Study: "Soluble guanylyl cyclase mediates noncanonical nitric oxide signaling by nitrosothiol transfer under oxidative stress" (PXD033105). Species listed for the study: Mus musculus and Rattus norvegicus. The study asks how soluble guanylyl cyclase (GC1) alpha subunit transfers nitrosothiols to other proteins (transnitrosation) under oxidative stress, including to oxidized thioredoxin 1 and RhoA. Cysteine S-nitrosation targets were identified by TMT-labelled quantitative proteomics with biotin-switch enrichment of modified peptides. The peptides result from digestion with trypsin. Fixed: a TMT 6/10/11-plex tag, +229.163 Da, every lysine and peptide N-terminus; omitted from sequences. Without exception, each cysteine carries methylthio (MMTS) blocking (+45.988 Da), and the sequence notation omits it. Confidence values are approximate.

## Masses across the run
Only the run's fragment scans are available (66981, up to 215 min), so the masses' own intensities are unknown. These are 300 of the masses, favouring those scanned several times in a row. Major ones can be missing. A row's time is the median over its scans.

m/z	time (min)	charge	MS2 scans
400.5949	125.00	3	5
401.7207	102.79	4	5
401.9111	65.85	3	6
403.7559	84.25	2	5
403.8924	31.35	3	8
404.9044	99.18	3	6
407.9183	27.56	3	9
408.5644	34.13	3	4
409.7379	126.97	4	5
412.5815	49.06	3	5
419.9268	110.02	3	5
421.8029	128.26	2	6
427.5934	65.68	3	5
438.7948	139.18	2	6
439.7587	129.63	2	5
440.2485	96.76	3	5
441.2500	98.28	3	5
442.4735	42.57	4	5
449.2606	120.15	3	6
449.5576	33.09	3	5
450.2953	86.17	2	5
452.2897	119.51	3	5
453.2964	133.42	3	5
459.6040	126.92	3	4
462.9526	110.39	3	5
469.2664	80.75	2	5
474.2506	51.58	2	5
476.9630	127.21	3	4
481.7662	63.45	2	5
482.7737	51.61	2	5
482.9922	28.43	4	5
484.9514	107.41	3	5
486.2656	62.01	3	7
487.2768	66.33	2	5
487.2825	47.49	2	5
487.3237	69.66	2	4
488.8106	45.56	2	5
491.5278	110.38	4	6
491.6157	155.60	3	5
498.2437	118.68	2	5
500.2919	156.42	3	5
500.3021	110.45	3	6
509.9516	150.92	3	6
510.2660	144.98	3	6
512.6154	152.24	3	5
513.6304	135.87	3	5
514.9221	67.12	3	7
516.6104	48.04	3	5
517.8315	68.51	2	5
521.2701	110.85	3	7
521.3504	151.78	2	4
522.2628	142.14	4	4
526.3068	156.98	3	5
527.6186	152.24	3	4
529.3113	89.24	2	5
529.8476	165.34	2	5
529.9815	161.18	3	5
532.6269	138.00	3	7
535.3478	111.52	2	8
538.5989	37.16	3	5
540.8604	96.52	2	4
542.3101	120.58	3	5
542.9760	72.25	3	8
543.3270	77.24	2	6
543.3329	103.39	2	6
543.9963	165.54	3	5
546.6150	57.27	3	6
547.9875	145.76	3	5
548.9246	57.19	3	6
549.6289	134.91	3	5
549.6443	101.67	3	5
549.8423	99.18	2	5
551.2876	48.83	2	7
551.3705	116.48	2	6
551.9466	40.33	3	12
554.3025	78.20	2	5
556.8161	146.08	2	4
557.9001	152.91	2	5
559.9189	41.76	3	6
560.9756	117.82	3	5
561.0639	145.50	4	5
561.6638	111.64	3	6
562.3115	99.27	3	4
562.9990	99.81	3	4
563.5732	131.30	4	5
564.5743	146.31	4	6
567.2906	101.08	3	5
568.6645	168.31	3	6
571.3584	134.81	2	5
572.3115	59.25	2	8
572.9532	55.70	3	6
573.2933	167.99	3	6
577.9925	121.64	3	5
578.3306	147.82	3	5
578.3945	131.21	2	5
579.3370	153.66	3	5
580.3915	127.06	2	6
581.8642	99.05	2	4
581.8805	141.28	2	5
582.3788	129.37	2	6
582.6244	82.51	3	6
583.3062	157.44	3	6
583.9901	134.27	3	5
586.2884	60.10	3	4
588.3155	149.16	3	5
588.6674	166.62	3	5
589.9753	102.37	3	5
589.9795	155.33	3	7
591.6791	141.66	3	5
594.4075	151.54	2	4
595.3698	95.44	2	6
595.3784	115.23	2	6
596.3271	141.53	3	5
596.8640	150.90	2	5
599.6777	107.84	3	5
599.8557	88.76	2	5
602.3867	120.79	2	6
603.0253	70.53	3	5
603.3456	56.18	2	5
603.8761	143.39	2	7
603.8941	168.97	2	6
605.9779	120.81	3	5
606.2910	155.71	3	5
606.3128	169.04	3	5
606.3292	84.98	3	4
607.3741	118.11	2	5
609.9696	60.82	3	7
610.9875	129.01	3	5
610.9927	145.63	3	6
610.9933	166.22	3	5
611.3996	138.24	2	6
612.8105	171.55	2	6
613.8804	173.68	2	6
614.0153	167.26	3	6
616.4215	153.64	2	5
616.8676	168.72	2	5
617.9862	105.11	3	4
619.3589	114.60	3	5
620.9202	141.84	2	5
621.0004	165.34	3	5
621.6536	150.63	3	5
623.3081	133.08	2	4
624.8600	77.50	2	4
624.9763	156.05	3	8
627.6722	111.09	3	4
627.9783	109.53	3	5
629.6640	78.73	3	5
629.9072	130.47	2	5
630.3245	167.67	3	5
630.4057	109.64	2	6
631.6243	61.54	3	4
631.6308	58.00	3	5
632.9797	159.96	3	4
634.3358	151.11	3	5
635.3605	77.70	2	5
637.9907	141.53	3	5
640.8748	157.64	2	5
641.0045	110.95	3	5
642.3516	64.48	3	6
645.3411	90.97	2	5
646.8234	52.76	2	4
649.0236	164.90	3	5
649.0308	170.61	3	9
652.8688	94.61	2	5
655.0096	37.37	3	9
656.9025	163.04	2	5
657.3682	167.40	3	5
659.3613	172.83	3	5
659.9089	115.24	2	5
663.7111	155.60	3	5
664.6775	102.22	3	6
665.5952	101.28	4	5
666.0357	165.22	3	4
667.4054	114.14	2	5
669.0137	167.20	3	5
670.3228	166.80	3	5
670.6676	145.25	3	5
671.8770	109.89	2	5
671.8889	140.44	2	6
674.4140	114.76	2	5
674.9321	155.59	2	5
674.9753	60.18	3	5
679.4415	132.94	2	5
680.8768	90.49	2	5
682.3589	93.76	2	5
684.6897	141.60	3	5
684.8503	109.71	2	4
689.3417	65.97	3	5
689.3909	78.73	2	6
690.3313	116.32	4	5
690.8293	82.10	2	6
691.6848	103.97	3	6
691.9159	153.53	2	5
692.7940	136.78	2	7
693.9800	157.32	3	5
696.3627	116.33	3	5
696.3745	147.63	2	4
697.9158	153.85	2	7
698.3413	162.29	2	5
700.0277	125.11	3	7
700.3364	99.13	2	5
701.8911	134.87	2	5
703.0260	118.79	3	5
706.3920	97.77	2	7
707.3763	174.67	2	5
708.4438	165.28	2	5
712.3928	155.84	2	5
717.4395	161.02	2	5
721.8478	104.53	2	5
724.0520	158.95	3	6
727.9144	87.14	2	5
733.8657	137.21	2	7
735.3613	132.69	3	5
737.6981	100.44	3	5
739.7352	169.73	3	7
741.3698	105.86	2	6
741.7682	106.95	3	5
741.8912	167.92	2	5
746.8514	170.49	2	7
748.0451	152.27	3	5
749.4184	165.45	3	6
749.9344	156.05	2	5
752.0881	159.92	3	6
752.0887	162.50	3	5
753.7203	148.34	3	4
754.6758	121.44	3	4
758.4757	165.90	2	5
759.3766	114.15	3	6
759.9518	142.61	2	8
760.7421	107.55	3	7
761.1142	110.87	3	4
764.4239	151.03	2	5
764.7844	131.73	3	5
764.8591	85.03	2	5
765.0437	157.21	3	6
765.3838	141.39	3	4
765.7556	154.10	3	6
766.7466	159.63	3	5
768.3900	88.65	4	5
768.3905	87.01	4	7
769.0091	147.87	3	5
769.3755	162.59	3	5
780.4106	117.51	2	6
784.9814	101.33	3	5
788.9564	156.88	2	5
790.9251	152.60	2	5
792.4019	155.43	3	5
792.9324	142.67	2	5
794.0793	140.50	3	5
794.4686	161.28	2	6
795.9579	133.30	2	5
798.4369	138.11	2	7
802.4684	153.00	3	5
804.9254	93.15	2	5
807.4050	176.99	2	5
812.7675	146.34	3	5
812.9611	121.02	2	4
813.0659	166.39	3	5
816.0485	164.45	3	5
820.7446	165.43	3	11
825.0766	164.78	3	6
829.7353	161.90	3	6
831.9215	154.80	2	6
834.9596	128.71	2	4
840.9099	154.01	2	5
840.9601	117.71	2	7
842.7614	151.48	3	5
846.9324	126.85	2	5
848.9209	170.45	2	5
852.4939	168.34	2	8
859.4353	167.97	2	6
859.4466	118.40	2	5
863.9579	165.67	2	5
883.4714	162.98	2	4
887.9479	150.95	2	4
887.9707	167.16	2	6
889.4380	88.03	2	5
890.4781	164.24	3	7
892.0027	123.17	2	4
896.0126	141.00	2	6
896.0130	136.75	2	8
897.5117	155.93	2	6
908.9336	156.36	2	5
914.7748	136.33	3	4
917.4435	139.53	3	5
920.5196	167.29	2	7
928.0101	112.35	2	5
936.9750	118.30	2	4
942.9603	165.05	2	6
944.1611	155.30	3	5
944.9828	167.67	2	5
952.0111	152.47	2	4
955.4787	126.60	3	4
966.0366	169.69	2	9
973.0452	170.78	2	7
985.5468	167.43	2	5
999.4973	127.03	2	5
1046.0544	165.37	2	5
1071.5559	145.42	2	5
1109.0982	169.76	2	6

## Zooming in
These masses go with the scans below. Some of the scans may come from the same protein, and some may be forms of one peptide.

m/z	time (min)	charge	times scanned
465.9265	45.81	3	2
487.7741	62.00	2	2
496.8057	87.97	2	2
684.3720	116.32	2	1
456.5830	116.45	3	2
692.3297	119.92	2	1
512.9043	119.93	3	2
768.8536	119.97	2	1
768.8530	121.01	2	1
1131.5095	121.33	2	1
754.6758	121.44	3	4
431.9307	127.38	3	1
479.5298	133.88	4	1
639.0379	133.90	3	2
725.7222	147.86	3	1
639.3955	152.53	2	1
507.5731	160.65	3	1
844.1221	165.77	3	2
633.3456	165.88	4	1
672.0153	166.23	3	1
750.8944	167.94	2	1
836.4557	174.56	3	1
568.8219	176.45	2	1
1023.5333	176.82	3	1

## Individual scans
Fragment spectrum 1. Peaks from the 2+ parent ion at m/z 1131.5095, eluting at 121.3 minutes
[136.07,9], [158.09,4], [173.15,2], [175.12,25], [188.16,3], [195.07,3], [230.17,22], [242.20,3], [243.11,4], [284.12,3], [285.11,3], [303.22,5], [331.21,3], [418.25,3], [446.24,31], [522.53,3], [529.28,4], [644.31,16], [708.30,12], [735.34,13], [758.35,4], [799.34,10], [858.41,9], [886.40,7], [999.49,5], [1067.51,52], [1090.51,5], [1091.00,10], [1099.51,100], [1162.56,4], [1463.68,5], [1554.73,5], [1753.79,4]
Assignments:
immonium Y: 136.07
y1-NH3: 158.09
y1: 175.12
tag ion: 230.17
a1: 303.22
b1: 331.21
a2: 418.25
b2: 446.24
b3-CH4SO: 529.28
b4-CH4SO: 644.31
b4: 708.30
y6-CH4SO: 735.34
b5-CH4SO: 758.35
y6: 799.34
b6-CH4SO: 886.40
b7-CH4SO: 999.49
prec-CH4SO(2+): 1099.51
b8: 1162.56
b11: 1463.68
y13: 1554.73
Top hit: TDM[+15.9949]DNQIVVSDYAQM[+15.9949]DR
Reliability: 90%
Source protein: T-complex protein 1 subunit delta (Cct4, Q7TPB1, Rattus norvegicus)

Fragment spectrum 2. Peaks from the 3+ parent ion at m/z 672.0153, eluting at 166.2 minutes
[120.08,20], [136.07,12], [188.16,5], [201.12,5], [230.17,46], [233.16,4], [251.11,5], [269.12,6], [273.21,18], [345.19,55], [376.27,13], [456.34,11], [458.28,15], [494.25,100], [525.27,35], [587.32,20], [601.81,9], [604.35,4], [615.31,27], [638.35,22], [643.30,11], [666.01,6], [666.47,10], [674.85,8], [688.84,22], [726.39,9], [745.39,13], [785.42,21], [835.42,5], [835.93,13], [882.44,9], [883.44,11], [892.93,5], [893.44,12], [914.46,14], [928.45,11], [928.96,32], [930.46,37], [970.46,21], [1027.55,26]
Assignments:
immonium F: 120.08
tag ion: 230.17
b1: 345.19
y1: 376.27
b2: 458.28
b6(2+): 494.25
y2: 525.27
b3: 587.32
b8(2+): 615.31
y3: 638.35
prec-H2O(3+): 666.01
b9(2+): 688.84
b4-NH3: 726.39
b10(2+): 745.39
y4: 785.42
y11(2+): 835.42
y5: 914.46
b6-NH3: 970.46
y6: 1027.55
Top hit: DIEREDIEFICK
Reliability: 99%
Source protein: T-complex protein 1 subunit delta (Cct4, Q7TPB1, Rattus norvegicus)

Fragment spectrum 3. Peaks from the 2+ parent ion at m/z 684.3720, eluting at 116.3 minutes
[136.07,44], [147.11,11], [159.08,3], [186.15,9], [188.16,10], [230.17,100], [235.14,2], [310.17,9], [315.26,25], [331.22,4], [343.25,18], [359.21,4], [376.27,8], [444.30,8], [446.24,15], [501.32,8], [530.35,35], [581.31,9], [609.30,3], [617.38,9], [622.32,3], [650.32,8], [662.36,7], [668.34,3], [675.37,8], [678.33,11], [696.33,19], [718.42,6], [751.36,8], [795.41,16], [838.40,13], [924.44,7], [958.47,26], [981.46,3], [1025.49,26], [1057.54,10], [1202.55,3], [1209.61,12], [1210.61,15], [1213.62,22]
Assignments:
tag ion: 230.17
a1: 315.26
b1: 343.25
y1: 376.27
b2: 444.30
b3: 501.32
y3: 530.35
y4: 617.38
a4: 622.32
b4: 650.32
prec-H2O(2+): 675.37
y5: 718.42
b5: 751.36
b6: 838.40
y7: 924.44
y8: 1025.49
Top hit: ITGCTSPGK
Reliability: 99%
Source protein: T-complex protein 1 subunit delta (Cct4, Q7TPB1, Rattus norvegicus)

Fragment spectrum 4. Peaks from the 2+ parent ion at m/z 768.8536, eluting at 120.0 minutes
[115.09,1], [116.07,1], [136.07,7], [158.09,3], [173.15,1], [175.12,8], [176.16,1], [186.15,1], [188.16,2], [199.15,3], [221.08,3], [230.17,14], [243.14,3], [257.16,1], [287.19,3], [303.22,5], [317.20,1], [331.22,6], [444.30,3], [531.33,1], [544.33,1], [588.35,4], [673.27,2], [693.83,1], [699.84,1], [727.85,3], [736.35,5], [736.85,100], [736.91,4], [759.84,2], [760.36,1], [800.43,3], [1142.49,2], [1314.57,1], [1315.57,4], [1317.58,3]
Assignments:
immonium Y: 136.07
y1-NH3: 158.09
y1: 175.12
tag ion: 230.17
y2-NH3: 257.16
a1: 303.22
b1: 331.22
b2: 444.30
b3: 531.33
b4: 588.35
y5: 673.27
prec-CH4SO(2+): 736.85
prec-H2O(2+): 759.84
b6-CH4SO: 800.43
y10-CH4SO: 1142.49
Top hit: TLSGM[+15.9949]ESYCVR
Reliability: 99%
Source protein: T-complex protein 1 subunit delta (Cct4, Q7TPB1, Rattus norvegicus)

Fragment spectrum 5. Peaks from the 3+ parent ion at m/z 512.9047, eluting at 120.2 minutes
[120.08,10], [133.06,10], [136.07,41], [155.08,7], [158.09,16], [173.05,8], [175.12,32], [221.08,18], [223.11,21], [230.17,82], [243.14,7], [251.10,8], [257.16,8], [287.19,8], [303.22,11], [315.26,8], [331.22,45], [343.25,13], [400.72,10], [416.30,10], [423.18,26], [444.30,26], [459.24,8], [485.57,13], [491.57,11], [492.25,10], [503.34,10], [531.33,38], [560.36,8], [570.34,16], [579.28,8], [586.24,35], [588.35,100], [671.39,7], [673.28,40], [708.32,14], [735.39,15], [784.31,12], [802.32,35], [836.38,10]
Same neutral mass as scan 4, at another charge and at about the same time. Recurring here: scan 4's b1, b2, b3, b4, y1 and y5.
Assignments:
immonium Y: 136.07
y1-NH3: 158.09
y1: 175.12
int. SY-CO: 223.11
tag ion: 230.17
int. SY: 251.10
y2-NH3: 257.16
a1: 303.22
b1: 331.22
a2: 416.30
y3: 423.18
b2: 444.30
prec-CH4SO(3+): 491.57
a3: 503.34
b3: 531.33
a4: 560.36
b4-H2O: 570.34
y4: 586.24
b4: 588.35
b5-CH4SO: 671.39
y5: 673.28
b5: 735.39
y6-H2O: 784.31
y6: 802.32
Top hit: TLSGM[+15.9949]ESYCVR
Reliability: 99%
Source protein: T-complex protein 1 subunit delta (Cct4, Q7TPB1, Rattus norvegicus)

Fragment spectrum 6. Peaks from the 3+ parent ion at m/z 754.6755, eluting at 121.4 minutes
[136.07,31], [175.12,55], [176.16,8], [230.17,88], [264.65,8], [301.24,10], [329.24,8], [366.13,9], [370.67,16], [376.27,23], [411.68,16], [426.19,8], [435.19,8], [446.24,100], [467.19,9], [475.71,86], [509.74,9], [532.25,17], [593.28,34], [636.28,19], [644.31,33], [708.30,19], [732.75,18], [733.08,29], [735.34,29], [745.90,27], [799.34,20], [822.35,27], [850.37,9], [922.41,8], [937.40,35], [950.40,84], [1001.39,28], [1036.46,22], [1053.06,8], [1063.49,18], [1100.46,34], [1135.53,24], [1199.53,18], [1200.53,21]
Same neutral mass as scan 1, at another charge and at about the same time. Recurring here: that scan's b2, b4, y1 and y6.
Assignments:
immonium Y: 136.07
y1: 175.12
tag ion: 230.17
int. SDY: 366.13
b2: 446.24
b3: 593.28
y5: 636.28
b4-CH4SO: 644.31
b4: 708.30
y6-CH4SO: 735.34
y6: 799.34
b5: 822.35
y7-CH4SO: 850.37
a6: 922.41
y8-CH4SO: 937.40
b6: 950.40
y8: 1001.39
y9-CH4SO: 1036.46
b7: 1063.49
y9: 1100.46
y10-CH4SO: 1135.53
y10: 1199.53
y10 isotope: 1200.53
Top hit: TDM[+15.9949]DNQIVVSDYAQM[+15.9949]DR
Reliability: 99%
Source protein: T-complex protein 1 subunit delta (Cct4, Q7TPB1, Rattus norvegicus)

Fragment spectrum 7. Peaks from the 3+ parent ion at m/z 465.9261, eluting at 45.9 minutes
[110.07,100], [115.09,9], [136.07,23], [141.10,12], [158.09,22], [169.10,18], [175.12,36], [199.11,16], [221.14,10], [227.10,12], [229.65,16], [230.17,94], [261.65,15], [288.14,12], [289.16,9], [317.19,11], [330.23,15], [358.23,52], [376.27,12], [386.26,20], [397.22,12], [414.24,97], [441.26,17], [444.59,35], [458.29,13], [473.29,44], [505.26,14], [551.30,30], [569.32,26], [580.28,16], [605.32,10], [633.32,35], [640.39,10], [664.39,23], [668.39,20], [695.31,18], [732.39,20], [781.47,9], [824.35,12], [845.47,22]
Assignments:
immonium H: 110.07
int. PA-CO: 141.10
y1-NH3: 158.09
int. PA: 169.10
y1: 175.12
tag ion: 230.17
y3: 317.19
a1: 330.23
b1: 358.23
y4-NH3: 397.22
y4: 414.24
b2-CH4SO: 441.26
prec-CH4SO(3+): 444.59
b2: 505.26
y5: 551.30
b3-CH4SO: 569.32
a3: 605.32
b3: 633.32
y6: 664.39
b4-CH4SO: 668.39
b4: 732.39
b5-CH4SO: 781.47
b5: 845.47
Top hit: QM[+15.9949]QVLHPAAR
Reliability: 99%
Source protein: T-complex protein 1 subunit delta (Cct4, Q7TPB1, Rattus norvegicus)

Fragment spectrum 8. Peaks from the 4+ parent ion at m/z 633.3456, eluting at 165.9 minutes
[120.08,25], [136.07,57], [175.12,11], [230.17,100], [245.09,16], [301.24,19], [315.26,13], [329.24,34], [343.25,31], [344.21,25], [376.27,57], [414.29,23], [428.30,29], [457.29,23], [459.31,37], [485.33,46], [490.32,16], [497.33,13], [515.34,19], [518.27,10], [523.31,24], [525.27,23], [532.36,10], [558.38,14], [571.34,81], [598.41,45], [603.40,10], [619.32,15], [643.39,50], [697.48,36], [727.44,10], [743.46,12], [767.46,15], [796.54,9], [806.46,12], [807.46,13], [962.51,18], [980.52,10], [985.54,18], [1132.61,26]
Assignments:
immonium Y: 136.07
tag ion: 230.17
a1: 301.24
b1: 329.24
y1: 376.27
b2: 428.30
y2-CH4SO: 459.31
b3-H2O: 497.33
b3: 515.34
y2: 523.31
y3-CH4SO: 558.38
y9(2+): 619.32
b4: 643.39
y5-CH4SO: 743.46
b5: 806.46
y5: 807.46
b7-H2O: 962.51
b7: 980.52
Top hit: VVSQYSSLLSPM[+15.9949]SVNAVM[+15.9949]K
Reliability: 99%
Source protein: T-complex protein 1 subunit delta (Cct4, Q7TPB1, Rattus norvegicus)

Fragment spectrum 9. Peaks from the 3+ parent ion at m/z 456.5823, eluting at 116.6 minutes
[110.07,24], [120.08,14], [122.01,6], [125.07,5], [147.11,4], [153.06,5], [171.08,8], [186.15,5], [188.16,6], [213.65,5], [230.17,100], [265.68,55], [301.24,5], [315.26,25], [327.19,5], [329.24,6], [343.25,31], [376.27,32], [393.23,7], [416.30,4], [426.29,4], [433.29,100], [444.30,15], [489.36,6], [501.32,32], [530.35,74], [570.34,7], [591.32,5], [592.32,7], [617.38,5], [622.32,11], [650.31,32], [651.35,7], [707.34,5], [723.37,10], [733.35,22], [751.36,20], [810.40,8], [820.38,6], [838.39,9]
The same neutral mass as scan 3, in a different charge state and at about the same time. Shared peaks include scan 3's b2, b3, b4, b5, b6, y1, y3 and y4.
Assignments:
tag ion: 230.17
y3(2+): 265.68
a1: 315.26
b1: 343.25
y1: 376.27
a2: 416.30
b2-H2O: 426.29
y2: 433.29
b2: 444.30
b3: 501.32
y3: 530.35
y4: 617.38
a4: 622.32
b4: 650.31
a5: 723.37
b5-H2O: 733.35
b5: 751.36
a6: 810.40
b6-H2O: 820.38
b6: 838.39
Top hit: ITGCTSPGK
Reliability: 99%
Source protein: T-complex protein 1 subunit delta (Cct4, Q7TPB1, Rattus norvegicus)

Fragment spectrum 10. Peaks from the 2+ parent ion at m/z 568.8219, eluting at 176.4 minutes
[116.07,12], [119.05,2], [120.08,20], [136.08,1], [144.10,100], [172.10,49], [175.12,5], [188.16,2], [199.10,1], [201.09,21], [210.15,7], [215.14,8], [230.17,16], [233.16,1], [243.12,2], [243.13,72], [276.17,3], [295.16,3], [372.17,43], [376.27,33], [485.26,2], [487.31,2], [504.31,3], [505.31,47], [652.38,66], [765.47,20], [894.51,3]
Assignments: no ion series assigned
Top hit: unassigned

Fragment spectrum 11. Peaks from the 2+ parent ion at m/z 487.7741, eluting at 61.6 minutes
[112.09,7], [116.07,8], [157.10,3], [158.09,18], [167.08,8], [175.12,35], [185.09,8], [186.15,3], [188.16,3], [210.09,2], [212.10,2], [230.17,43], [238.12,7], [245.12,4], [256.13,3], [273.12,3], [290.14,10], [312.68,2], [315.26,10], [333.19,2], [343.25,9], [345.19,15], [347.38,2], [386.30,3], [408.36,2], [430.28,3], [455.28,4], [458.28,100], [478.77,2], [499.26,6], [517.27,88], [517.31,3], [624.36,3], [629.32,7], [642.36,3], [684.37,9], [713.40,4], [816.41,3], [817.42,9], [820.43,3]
Assignments:
immonium R-NH3: 112.09
int. PS-CO: 157.10
y1-NH3: 158.09
int. PS-H2O: 167.08
y1: 175.12
int. PS: 185.09
tag ion: 230.17
int. PSA-H2O: 238.12
y2-NH3: 245.12
int. PSA: 256.13
a1: 315.26
y3: 333.19
b1: 343.25
a2: 430.28
b2: 458.28
prec-H2O(2+): 478.77
y5-H2O: 499.26
y5: 517.27
b4-H2O: 624.36
b4: 642.36
b5: 713.40
Top hit: IDPSASR
Reliability: 65%
Source protein: Dual specificity mitogen-activated protein kinase kinase 4 (Map2k4, P47809, Mus musculus), if the peptide is right

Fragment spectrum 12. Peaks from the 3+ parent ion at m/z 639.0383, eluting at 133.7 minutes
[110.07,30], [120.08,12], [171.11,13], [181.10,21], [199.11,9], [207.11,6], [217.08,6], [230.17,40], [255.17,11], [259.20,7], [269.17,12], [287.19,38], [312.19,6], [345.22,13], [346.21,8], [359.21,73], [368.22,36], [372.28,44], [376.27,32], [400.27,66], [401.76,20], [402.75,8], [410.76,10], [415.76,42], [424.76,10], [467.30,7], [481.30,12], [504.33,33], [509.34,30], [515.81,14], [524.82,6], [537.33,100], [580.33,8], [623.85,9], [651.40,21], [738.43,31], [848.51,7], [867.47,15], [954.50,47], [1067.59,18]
Assignments:
immonium H: 110.07
immonium F: 120.08
int. PT-CO: 171.11
int. PT-H2O: 181.10
int. PT: 199.11
int. SE: 217.08
tag ion: 230.17
a1: 259.20
b3(2+): 269.17
b1: 287.19
int. PTI: 312.19
b5-H2O(2+): 359.21
b5(2+): 368.22
a2: 372.28
y1: 376.27
b2: 400.27
b6-H2O(2+): 415.76
b6(2+): 424.76
b7(2+): 481.30
y2: 504.33
a3: 509.34
b8-H2O(2+): 515.81
b8(2+): 524.82
b3: 537.33
b9-H2O(2+): 580.33
b10-H2O(2+): 623.85
y3: 651.40
y4: 738.43
b6: 848.51
y5: 867.47
y6: 954.50
y7: 1067.59
Top hit: GIHPTIISESFQK
Reliability: 99%
Source protein: T-complex protein 1 subunit delta (Cct4, Q7TPB1, Rattus norvegicus)

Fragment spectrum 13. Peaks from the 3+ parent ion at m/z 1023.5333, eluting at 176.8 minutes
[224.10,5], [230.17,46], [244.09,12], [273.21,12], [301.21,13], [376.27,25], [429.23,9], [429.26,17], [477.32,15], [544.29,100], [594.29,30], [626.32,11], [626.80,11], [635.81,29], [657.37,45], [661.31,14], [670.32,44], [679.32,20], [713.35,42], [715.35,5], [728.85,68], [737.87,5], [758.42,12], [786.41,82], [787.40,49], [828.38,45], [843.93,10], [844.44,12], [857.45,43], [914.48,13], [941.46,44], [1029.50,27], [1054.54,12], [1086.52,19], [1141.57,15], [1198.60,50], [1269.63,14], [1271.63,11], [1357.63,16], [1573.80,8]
Assignments:
tag ion: 230.17
int. QD: 244.09
a1: 273.21
b1: 301.21
y1: 376.27
int. SLLD: 429.23
b2: 429.26
y2: 477.32
b3: 544.29
y3: 626.32
y10-NH3(2+): 626.80
b4: 657.37
y4: 713.35
a5: 758.42
b5: 786.41
y5: 828.38
b6: 857.45
b7: 914.48
y6: 941.46
b8: 1029.50
y7: 1054.54
b9: 1086.52
y8: 1141.57
y9: 1198.60
y10: 1269.63
b12-H2O: 1357.63
Top hit: AQDIEAGDGTTSVVIIAGSLLDSCTK
Reliability: 99%
Source protein: T-complex protein 1 subunit delta (Cct4, Q7TPB1, Rattus norvegicus)

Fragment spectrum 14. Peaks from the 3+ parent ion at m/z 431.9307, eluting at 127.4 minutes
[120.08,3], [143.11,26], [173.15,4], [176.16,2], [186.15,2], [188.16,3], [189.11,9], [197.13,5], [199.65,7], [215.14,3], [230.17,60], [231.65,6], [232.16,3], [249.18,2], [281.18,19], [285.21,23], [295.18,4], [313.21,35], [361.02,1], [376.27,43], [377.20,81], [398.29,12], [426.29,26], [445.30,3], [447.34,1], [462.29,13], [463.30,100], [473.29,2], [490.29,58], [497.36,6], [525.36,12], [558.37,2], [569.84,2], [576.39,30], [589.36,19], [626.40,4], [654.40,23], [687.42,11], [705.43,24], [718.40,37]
Assignments:
tag ion: 230.17
y2(2+): 232.16
y1: 376.27
b1: 377.20
b2-CH4SO: 426.29
y2-H2O: 445.30
a2: 462.29
y2: 463.30
b2: 490.29
b3-CH4SO: 525.36
y3-H2O: 558.37
y3: 576.39
b3: 589.36
b4-CH4SO: 654.40
y4-H2O: 687.42
y4: 705.43
b4: 718.40
Top hit: M[+15.9949]LVELSK
Reliability: 99%
Source protein: T-complex protein 1 subunit delta (Cct4, Q7TPB1, Rattus norvegicus)

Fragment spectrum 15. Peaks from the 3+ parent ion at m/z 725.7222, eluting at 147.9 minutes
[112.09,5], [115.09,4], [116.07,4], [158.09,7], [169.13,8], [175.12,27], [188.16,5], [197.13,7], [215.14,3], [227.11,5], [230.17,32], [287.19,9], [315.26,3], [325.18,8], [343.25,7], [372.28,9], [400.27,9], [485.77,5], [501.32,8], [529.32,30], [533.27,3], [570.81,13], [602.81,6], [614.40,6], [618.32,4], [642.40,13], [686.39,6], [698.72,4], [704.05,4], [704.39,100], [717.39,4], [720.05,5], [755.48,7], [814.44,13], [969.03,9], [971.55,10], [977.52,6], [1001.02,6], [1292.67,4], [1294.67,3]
Assignments:
immonium R-NH3: 112.09
y1-NH3: 158.09
int. PV-CO: 169.13
y1: 175.12
int. PV: 197.13
int. LT: 215.14
tag ion: 230.17
b1: 287.19
int. PVQ: 325.18
a2: 372.28
b2: 400.27
y8(2+): 485.77
a3: 501.32
b3: 529.32
y10-CH4SO(2+): 570.81
y10(2+): 602.81
a4: 614.40
y5: 618.32
b4: 642.40
prec-CH4SO(3+): 704.39
y6: 717.39
b5: 755.48
y7: 814.44
b7: 971.55
b16(2+): 1001.02
Top hit: GLEILTDM[+15.9949]SRPVQLSDR
Reliability: 99%
Source protein: T-complex protein 1 subunit delta (Cct4, Q7TPB1, Rattus norvegicus)

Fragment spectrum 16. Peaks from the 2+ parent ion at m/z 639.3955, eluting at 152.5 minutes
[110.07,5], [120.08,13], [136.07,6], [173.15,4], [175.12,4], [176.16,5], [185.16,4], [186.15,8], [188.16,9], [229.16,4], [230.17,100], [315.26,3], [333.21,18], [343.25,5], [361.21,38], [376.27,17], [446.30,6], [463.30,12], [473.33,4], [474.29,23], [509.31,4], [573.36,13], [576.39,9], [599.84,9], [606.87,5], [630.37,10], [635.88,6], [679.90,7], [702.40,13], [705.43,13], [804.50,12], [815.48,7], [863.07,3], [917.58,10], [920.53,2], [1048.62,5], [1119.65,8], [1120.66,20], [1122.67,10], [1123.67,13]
Relative to scan 14, the neutral mass is about 15.99 Da lighter. The peaks in common include that scan's y1, y2, y3 and y4. Shifted by that mass: scan 14's b1 to 361.21, b2 to 474.29, b3 to 573.36, b4 to 702.40.
Assignments:
tag ion: 230.17
a1: 333.21
b1: 361.21
y1: 376.27
a2: 446.30
y2: 463.30
b2: 474.29
b3: 573.36
y3: 576.39
b4: 702.40
y4: 705.43
y5: 804.50
b5: 815.48
y6: 917.58
Top hit: MLVELSK
Reliability: 98%
Source protein: T-complex protein 1 subunit delta (Cct4, Q7TPB1, Rattus norvegicus)

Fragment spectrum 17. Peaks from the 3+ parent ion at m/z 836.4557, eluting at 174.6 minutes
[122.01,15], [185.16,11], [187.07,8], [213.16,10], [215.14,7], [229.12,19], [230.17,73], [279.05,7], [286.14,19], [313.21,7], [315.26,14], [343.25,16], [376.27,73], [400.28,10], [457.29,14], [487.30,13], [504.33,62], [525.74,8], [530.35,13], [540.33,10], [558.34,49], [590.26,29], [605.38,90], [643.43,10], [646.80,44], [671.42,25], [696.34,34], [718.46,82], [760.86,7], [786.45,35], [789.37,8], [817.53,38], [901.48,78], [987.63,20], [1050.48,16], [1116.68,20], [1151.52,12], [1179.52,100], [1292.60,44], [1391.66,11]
Assignments:
int. LV-CO: 185.16
int. EG: 187.07
int. LV: 213.16
int. TI: 215.14
int. ID: 229.12
tag ion: 230.17
int. CE: 279.05
int. VEG: 286.14
a1: 315.26
b1: 343.25
y1: 376.27
b2: 400.28
b3: 457.29
y2-NH3: 487.30
y2: 504.33
a4: 530.35
b4-H2O: 540.33
b4: 558.34
y3: 605.38
a5: 643.43
b5: 671.42
y4: 718.46
b6: 786.45
y5: 817.53
b7: 901.48
y7: 987.63
b8: 1050.48
y8: 1116.68
a9: 1151.52
b9: 1179.52
b10: 1292.60
b11: 1391.66
Top hit: LGGTIDDCELVEGLVLTQK
Reliability: 90%
Source protein: T-complex protein 1 subunit delta (Cct4, Q7TPB1, Rattus norvegicus)

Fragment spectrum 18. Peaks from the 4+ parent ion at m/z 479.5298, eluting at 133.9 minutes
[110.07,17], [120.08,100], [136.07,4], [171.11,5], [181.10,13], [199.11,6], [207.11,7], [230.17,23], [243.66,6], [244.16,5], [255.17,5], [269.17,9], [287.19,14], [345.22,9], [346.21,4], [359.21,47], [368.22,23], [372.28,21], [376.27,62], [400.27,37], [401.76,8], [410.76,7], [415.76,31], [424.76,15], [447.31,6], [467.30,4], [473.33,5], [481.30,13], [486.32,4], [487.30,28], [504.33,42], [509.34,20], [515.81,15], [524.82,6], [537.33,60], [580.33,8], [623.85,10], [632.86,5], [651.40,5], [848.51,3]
The same neutral mass as scan 12, in a different charge state and at about the same time. Recurring here: scan 12's b5(2+), b6, b6(2+), b7(2+), b8(2+), y1, y2 and y3.
Assignments:
immonium H: 110.07
immonium F: 120.08
int. PT-CO: 171.11
int. PT-H2O: 181.10
int. PT: 199.11
tag ion: 230.17
y2-NH3(2+): 244.16
b3(2+): 269.17
b1: 287.19
b5-H2O(2+): 359.21
b5(2+): 368.22
a2: 372.28
y1: 376.27
b2: 400.27
b6-H2O(2+): 415.76
b6(2+): 424.76
b7(2+): 481.30
y2-H2O: 486.32
y2-NH3: 487.30
y2: 504.33
a3: 509.34
b8-H2O(2+): 515.81
b8(2+): 524.82
b3: 537.33
b9-H2O(2+): 580.33
b10-H2O(2+): 623.85
b10(2+): 632.86
y3: 651.40
b6: 848.51
Top hit: GIHPTIISESFQK
Reliability: 99%
Source protein: T-complex protein 1 subunit delta (Cct4, Q7TPB1, Rattus norvegicus)

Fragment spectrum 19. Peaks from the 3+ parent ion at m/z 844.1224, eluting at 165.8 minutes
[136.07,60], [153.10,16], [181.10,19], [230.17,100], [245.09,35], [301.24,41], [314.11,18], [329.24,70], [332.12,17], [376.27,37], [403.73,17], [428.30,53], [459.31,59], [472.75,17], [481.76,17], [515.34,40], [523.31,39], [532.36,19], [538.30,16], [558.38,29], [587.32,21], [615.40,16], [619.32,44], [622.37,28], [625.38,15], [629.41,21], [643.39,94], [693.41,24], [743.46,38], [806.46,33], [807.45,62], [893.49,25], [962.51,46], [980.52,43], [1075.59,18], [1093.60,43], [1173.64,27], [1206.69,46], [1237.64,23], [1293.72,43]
Same neutral mass as scan 8, at another charge and at about the same time. Shared peaks include that scan's b3, b4, b5, b7, y1, y2, y5 and y9(2+).
Assignments:
immonium Y: 136.07
tag ion: 230.17
int. PM[+15.9949]: 245.09
a1: 301.24
int. SPM[+15.9949]-H2O: 314.11
b1: 329.24
int. SPM[+15.9949]: 332.12
y1: 376.27
b2: 428.30
y2-CH4SO: 459.31
b3: 515.34
y2: 523.31
y3-CH4SO: 558.38
y9-CH4SO(2+): 587.32
a4: 615.40
y9(2+): 619.32
y3: 622.37
b4-H2O: 625.38
y4-CH4SO: 629.41
b4: 643.39
y4: 693.41
y5-CH4SO: 743.46
b5: 806.46
y5: 807.45
b6: 893.49
b7-H2O: 962.51
b7: 980.52
b8-H2O: 1075.59
b8: 1093.60
y9-CH4SO: 1173.64
b9: 1206.69
y9: 1237.64
b10: 1293.72
Top hit: VVSQYSSLLSPM[+15.9949]SVNAVM[+15.9949]K
Reliability: 99%
Source protein: T-complex protein 1 subunit delta (Cct4, Q7TPB1, Rattus norvegicus)

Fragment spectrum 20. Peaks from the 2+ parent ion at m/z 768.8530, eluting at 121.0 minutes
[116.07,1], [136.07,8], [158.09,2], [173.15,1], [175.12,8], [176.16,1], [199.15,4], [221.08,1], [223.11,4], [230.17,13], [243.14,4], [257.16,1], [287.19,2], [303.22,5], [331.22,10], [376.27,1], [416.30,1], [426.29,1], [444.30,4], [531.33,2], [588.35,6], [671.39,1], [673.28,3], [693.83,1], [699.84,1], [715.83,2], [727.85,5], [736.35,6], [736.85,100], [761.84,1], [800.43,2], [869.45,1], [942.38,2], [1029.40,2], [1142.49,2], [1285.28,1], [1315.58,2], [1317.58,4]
Same neutral mass as scan 5, in a different charge state. Recurring here: scan 5's b1, b2, b3, b4, y1 and y5.
Assignments:
immonium Y: 136.07
y1-NH3: 158.09
y1: 175.12
tag ion: 230.17
y2-NH3: 257.16
a1: 303.22
b1: 331.22
a2: 416.30
b2-H2O: 426.29
b2: 444.30
b3: 531.33
b4: 588.35
b5-CH4SO: 671.39
y5: 673.28
prec-CH4SO(2+): 736.85
b6-CH4SO: 800.43
y8-CH4SO: 942.38
y9-CH4SO: 1029.40
y10-CH4SO: 1142.49
Top hit: TLSGM[+15.9949]ESYCVR
Reliability: 99%
Source protein: T-complex protein 1 subunit delta (Cct4, Q7TPB1, Rattus norvegicus)

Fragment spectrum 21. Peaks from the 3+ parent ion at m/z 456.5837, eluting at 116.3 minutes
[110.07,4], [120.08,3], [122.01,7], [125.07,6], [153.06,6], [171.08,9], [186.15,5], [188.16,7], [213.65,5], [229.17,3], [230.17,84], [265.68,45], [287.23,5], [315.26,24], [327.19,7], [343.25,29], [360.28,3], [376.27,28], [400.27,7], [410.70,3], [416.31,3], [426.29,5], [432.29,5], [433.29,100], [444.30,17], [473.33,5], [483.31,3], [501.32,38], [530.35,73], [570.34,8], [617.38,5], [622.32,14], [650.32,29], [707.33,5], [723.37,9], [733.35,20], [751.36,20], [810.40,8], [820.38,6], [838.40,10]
The same neutral mass as scan 3, in a different charge state and at about the same time. Shared peaks include scan 3's b2, b3, b4, b5, b6, y1, y3 and y4.
Assignments:
tag ion: 230.17
y3(2+): 265.68
a1: 315.26
b1: 343.25
y1: 376.27
a2: 416.31
b2-H2O: 426.29
y2: 433.29
b2: 444.30
a3: 473.33
b3-H2O: 483.31
b3: 501.32
y3: 530.35
y4: 617.38
a4: 622.32
b4: 650.32
a5: 723.37
b5-H2O: 733.35
b5: 751.36
a6: 810.40
b6-H2O: 820.38
b6: 838.40
Top hit: ITGCTSPGK
Reliability: 99%
Source protein: T-complex protein 1 subunit delta (Cct4, Q7TPB1, Rattus norvegicus)

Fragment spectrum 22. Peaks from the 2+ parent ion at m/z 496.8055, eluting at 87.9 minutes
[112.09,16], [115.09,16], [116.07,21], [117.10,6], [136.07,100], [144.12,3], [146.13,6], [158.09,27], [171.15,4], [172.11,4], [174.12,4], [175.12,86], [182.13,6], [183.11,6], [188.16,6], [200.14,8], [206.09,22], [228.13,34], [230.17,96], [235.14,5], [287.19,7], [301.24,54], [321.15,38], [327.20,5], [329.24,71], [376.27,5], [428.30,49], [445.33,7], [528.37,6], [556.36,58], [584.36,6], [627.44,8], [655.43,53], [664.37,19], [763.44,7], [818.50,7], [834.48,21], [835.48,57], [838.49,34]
Assignments: no ion series assigned
Top hit: not identified

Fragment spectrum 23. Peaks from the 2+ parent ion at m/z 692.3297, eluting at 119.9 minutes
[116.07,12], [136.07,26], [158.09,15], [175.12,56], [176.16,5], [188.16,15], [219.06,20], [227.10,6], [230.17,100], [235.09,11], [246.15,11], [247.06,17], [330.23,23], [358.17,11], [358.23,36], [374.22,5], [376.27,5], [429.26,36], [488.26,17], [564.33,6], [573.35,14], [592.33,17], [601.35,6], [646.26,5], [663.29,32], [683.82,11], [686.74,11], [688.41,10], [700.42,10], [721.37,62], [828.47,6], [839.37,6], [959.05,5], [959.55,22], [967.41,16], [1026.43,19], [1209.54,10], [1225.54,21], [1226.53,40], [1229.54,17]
Assignments:
immonium Y: 136.07
y1-NH3: 158.09
y1: 175.12
int. PC-CO: 219.06
int. EP: 227.10
tag ion: 230.17
int. PC: 247.06
a1: 330.23
b1: 358.23
b2: 429.26
a3: 564.33
b3: 592.33
y5-NH3: 646.26
y5: 663.29
prec-NH3(2+): 683.82
b4: 721.37
b6: 967.41
y8: 1026.43
b8: 1209.54
Top hit: QAYEPCLER
Reliability: 99%
Source protein: Unconventional myosin-Ib (Myo1b, Q05096, Rattus norvegicus)
Likely co-fragmented peptide: SGNIVAGIANESKK, charge 3, m/z 692.42; its peaks: b2 374.22, y1 376.27, b3 488.26, b4 601.35, b5 700.42, b7 828.47

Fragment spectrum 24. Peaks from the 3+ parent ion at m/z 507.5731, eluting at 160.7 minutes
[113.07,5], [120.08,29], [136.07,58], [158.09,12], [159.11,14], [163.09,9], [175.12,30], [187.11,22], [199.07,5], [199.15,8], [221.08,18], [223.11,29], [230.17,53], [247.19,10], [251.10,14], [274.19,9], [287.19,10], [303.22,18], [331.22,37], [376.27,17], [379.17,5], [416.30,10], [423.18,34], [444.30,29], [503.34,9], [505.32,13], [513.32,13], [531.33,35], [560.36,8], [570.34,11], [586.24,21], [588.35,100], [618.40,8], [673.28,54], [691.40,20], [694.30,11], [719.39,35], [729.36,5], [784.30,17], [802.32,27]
Against scan 20, the neutral mass is about 15.99 Da lighter. The peaks in common include scan 20's b1, b2, b3, b4, y1 and y5.
Assignments:
immonium Y: 136.07
y1-NH3: 158.09
y1: 175.12
int. SY-CO: 223.11
tag ion: 230.17
int. SY: 251.10
y2: 274.19
a1: 303.22
b1: 331.22
a2: 416.30
y3: 423.18
b2: 444.30
a3: 503.34
b3-H2O: 513.32
b3: 531.33
a4: 560.36
b4-H2O: 570.34
y4: 586.24
b4: 588.35
y5: 673.28
a5: 691.40
b5: 719.39
y6-H2O: 784.30
y6: 802.32
Top hit: TLSGMESYCVR
Reliability: 99%
Source protein: T-complex protein 1 subunit delta (Cct4, Q7TPB1, Rattus norvegicus)

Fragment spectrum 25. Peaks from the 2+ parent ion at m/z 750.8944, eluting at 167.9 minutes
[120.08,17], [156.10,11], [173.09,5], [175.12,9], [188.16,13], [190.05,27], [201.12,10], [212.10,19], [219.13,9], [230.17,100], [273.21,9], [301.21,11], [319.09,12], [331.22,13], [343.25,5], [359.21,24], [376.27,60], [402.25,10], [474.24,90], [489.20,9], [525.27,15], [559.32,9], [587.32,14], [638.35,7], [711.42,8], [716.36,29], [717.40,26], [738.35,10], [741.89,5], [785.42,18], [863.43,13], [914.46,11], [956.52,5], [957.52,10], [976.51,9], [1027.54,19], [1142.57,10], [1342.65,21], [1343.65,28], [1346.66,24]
Relative to scan 2, this peptide measures about 513.25 Da lighter. The peaks in common include scan 2's y1, y2, y3, y4, y5 and y6.
Assignments:
immonium F: 120.08
tag ion: 230.17
a1: 331.22
b1: 359.21
y1: 376.27
b2: 474.24
y2: 525.27
a3: 559.32
b3: 587.32
y3: 638.35
b4: 716.36
prec-H2O(2+): 741.89
y4: 785.42
b5: 863.43
y5: 914.46
b6: 976.51
y6: 1027.54
y7: 1142.57
Top hit: EDIEFICK
Reliability: 99%
Source protein: T-complex protein 1 subunit delta (Cct4, Q7TPB1, Rattus norvegicus)

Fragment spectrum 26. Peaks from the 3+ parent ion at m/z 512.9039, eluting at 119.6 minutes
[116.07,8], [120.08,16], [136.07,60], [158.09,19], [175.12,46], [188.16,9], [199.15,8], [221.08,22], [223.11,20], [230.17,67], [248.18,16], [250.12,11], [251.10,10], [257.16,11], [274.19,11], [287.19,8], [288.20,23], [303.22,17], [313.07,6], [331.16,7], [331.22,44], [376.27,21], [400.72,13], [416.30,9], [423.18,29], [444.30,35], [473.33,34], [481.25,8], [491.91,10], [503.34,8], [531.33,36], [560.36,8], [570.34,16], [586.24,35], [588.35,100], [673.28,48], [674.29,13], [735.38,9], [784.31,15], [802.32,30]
The same neutral mass as scan 20, in a different charge state. Recurring here: scan 20's b1, b2, b3, b4, y1 and y5.
Assignments:
immonium Y: 136.07
y1-NH3: 158.09
y1: 175.12
int. SY-CO: 223.11
tag ion: 230.17
int. SY: 251.10
y2-NH3: 257.16
y2: 274.19
a1: 303.22
int. YC: 313.07
b1: 331.22
a2: 416.30
y3: 423.18
b2: 444.30
a3: 503.34
b3: 531.33
a4: 560.36
b4-H2O: 570.34
y4: 586.24
b4: 588.35
y5: 673.28
b5: 735.38
y6-H2O: 784.31
y6: 802.32
Top hit: TLSGM[+15.9949]ESYCVR
Reliability: 99%
Source protein: T-complex protein 1 subunit delta (Cct4, Q7TPB1, Rattus norvegicus)

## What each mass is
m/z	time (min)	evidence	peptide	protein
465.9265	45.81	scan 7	QM[+15.9949]QVLHPAAR	Cct4
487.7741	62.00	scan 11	IDPSASR (uncertain)	Map2k4, if the peptide is right
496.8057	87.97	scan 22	unknown	-
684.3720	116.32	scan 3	ITGCTSPGK	Cct4
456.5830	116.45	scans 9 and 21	ITGCTSPGK	Cct4
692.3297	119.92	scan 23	QAYEPCLER	Myo1b
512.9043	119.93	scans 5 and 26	TLSGM[+15.9949]ESYCVR	Cct4
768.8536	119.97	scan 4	TLSGM[+15.9949]ESYCVR	Cct4
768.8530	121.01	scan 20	TLSGM[+15.9949]ESYCVR	Cct4
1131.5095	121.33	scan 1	TDM[+15.9949]DNQIVVSDYAQM[+15.9949]DR	Cct4
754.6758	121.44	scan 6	TDM[+15.9949]DNQIVVSDYAQM[+15.9949]DR	Cct4
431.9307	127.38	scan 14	M[+15.9949]LVELSK	Cct4
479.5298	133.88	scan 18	GIHPTIISESFQK	Cct4
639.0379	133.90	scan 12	GIHPTIISESFQK	Cct4
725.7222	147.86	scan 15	GLEILTDM[+15.9949]SRPVQLSDR	Cct4
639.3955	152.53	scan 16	MLVELSK	Cct4
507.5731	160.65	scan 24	TLSGMESYCVR	Cct4
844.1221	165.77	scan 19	VVSQYSSLLSPM[+15.9949]SVNAVM[+15.9949]K	Cct4
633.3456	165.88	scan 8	VVSQYSSLLSPM[+15.9949]SVNAVM[+15.9949]K	Cct4
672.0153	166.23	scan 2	DIEREDIEFICK	Cct4
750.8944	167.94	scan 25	EDIEFICK	Cct4
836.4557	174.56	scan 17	LGGTIDDCELVEGLVLTQK	Cct4
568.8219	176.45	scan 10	unknown	-
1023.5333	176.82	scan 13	AQDIEAGDGTTSVVIIAGSLLDSCTK	Cct4

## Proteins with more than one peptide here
- Scans 1, 2, 3, 4, 5, 6, 7, 8, 9, 12, 13, 14, 15, 16, 17, 18, 19, 20, 21, 24, 25 and 26: 12 peptides of T-complex protein 1 subunit delta (Cct4, Q7TPB1, Rattus norvegicus). These scans cover residues 80-122, 127-139, 144-160, 175-193, 214-232, 258-274, 327-338, 376-384 and 442-452 of its 539 residues.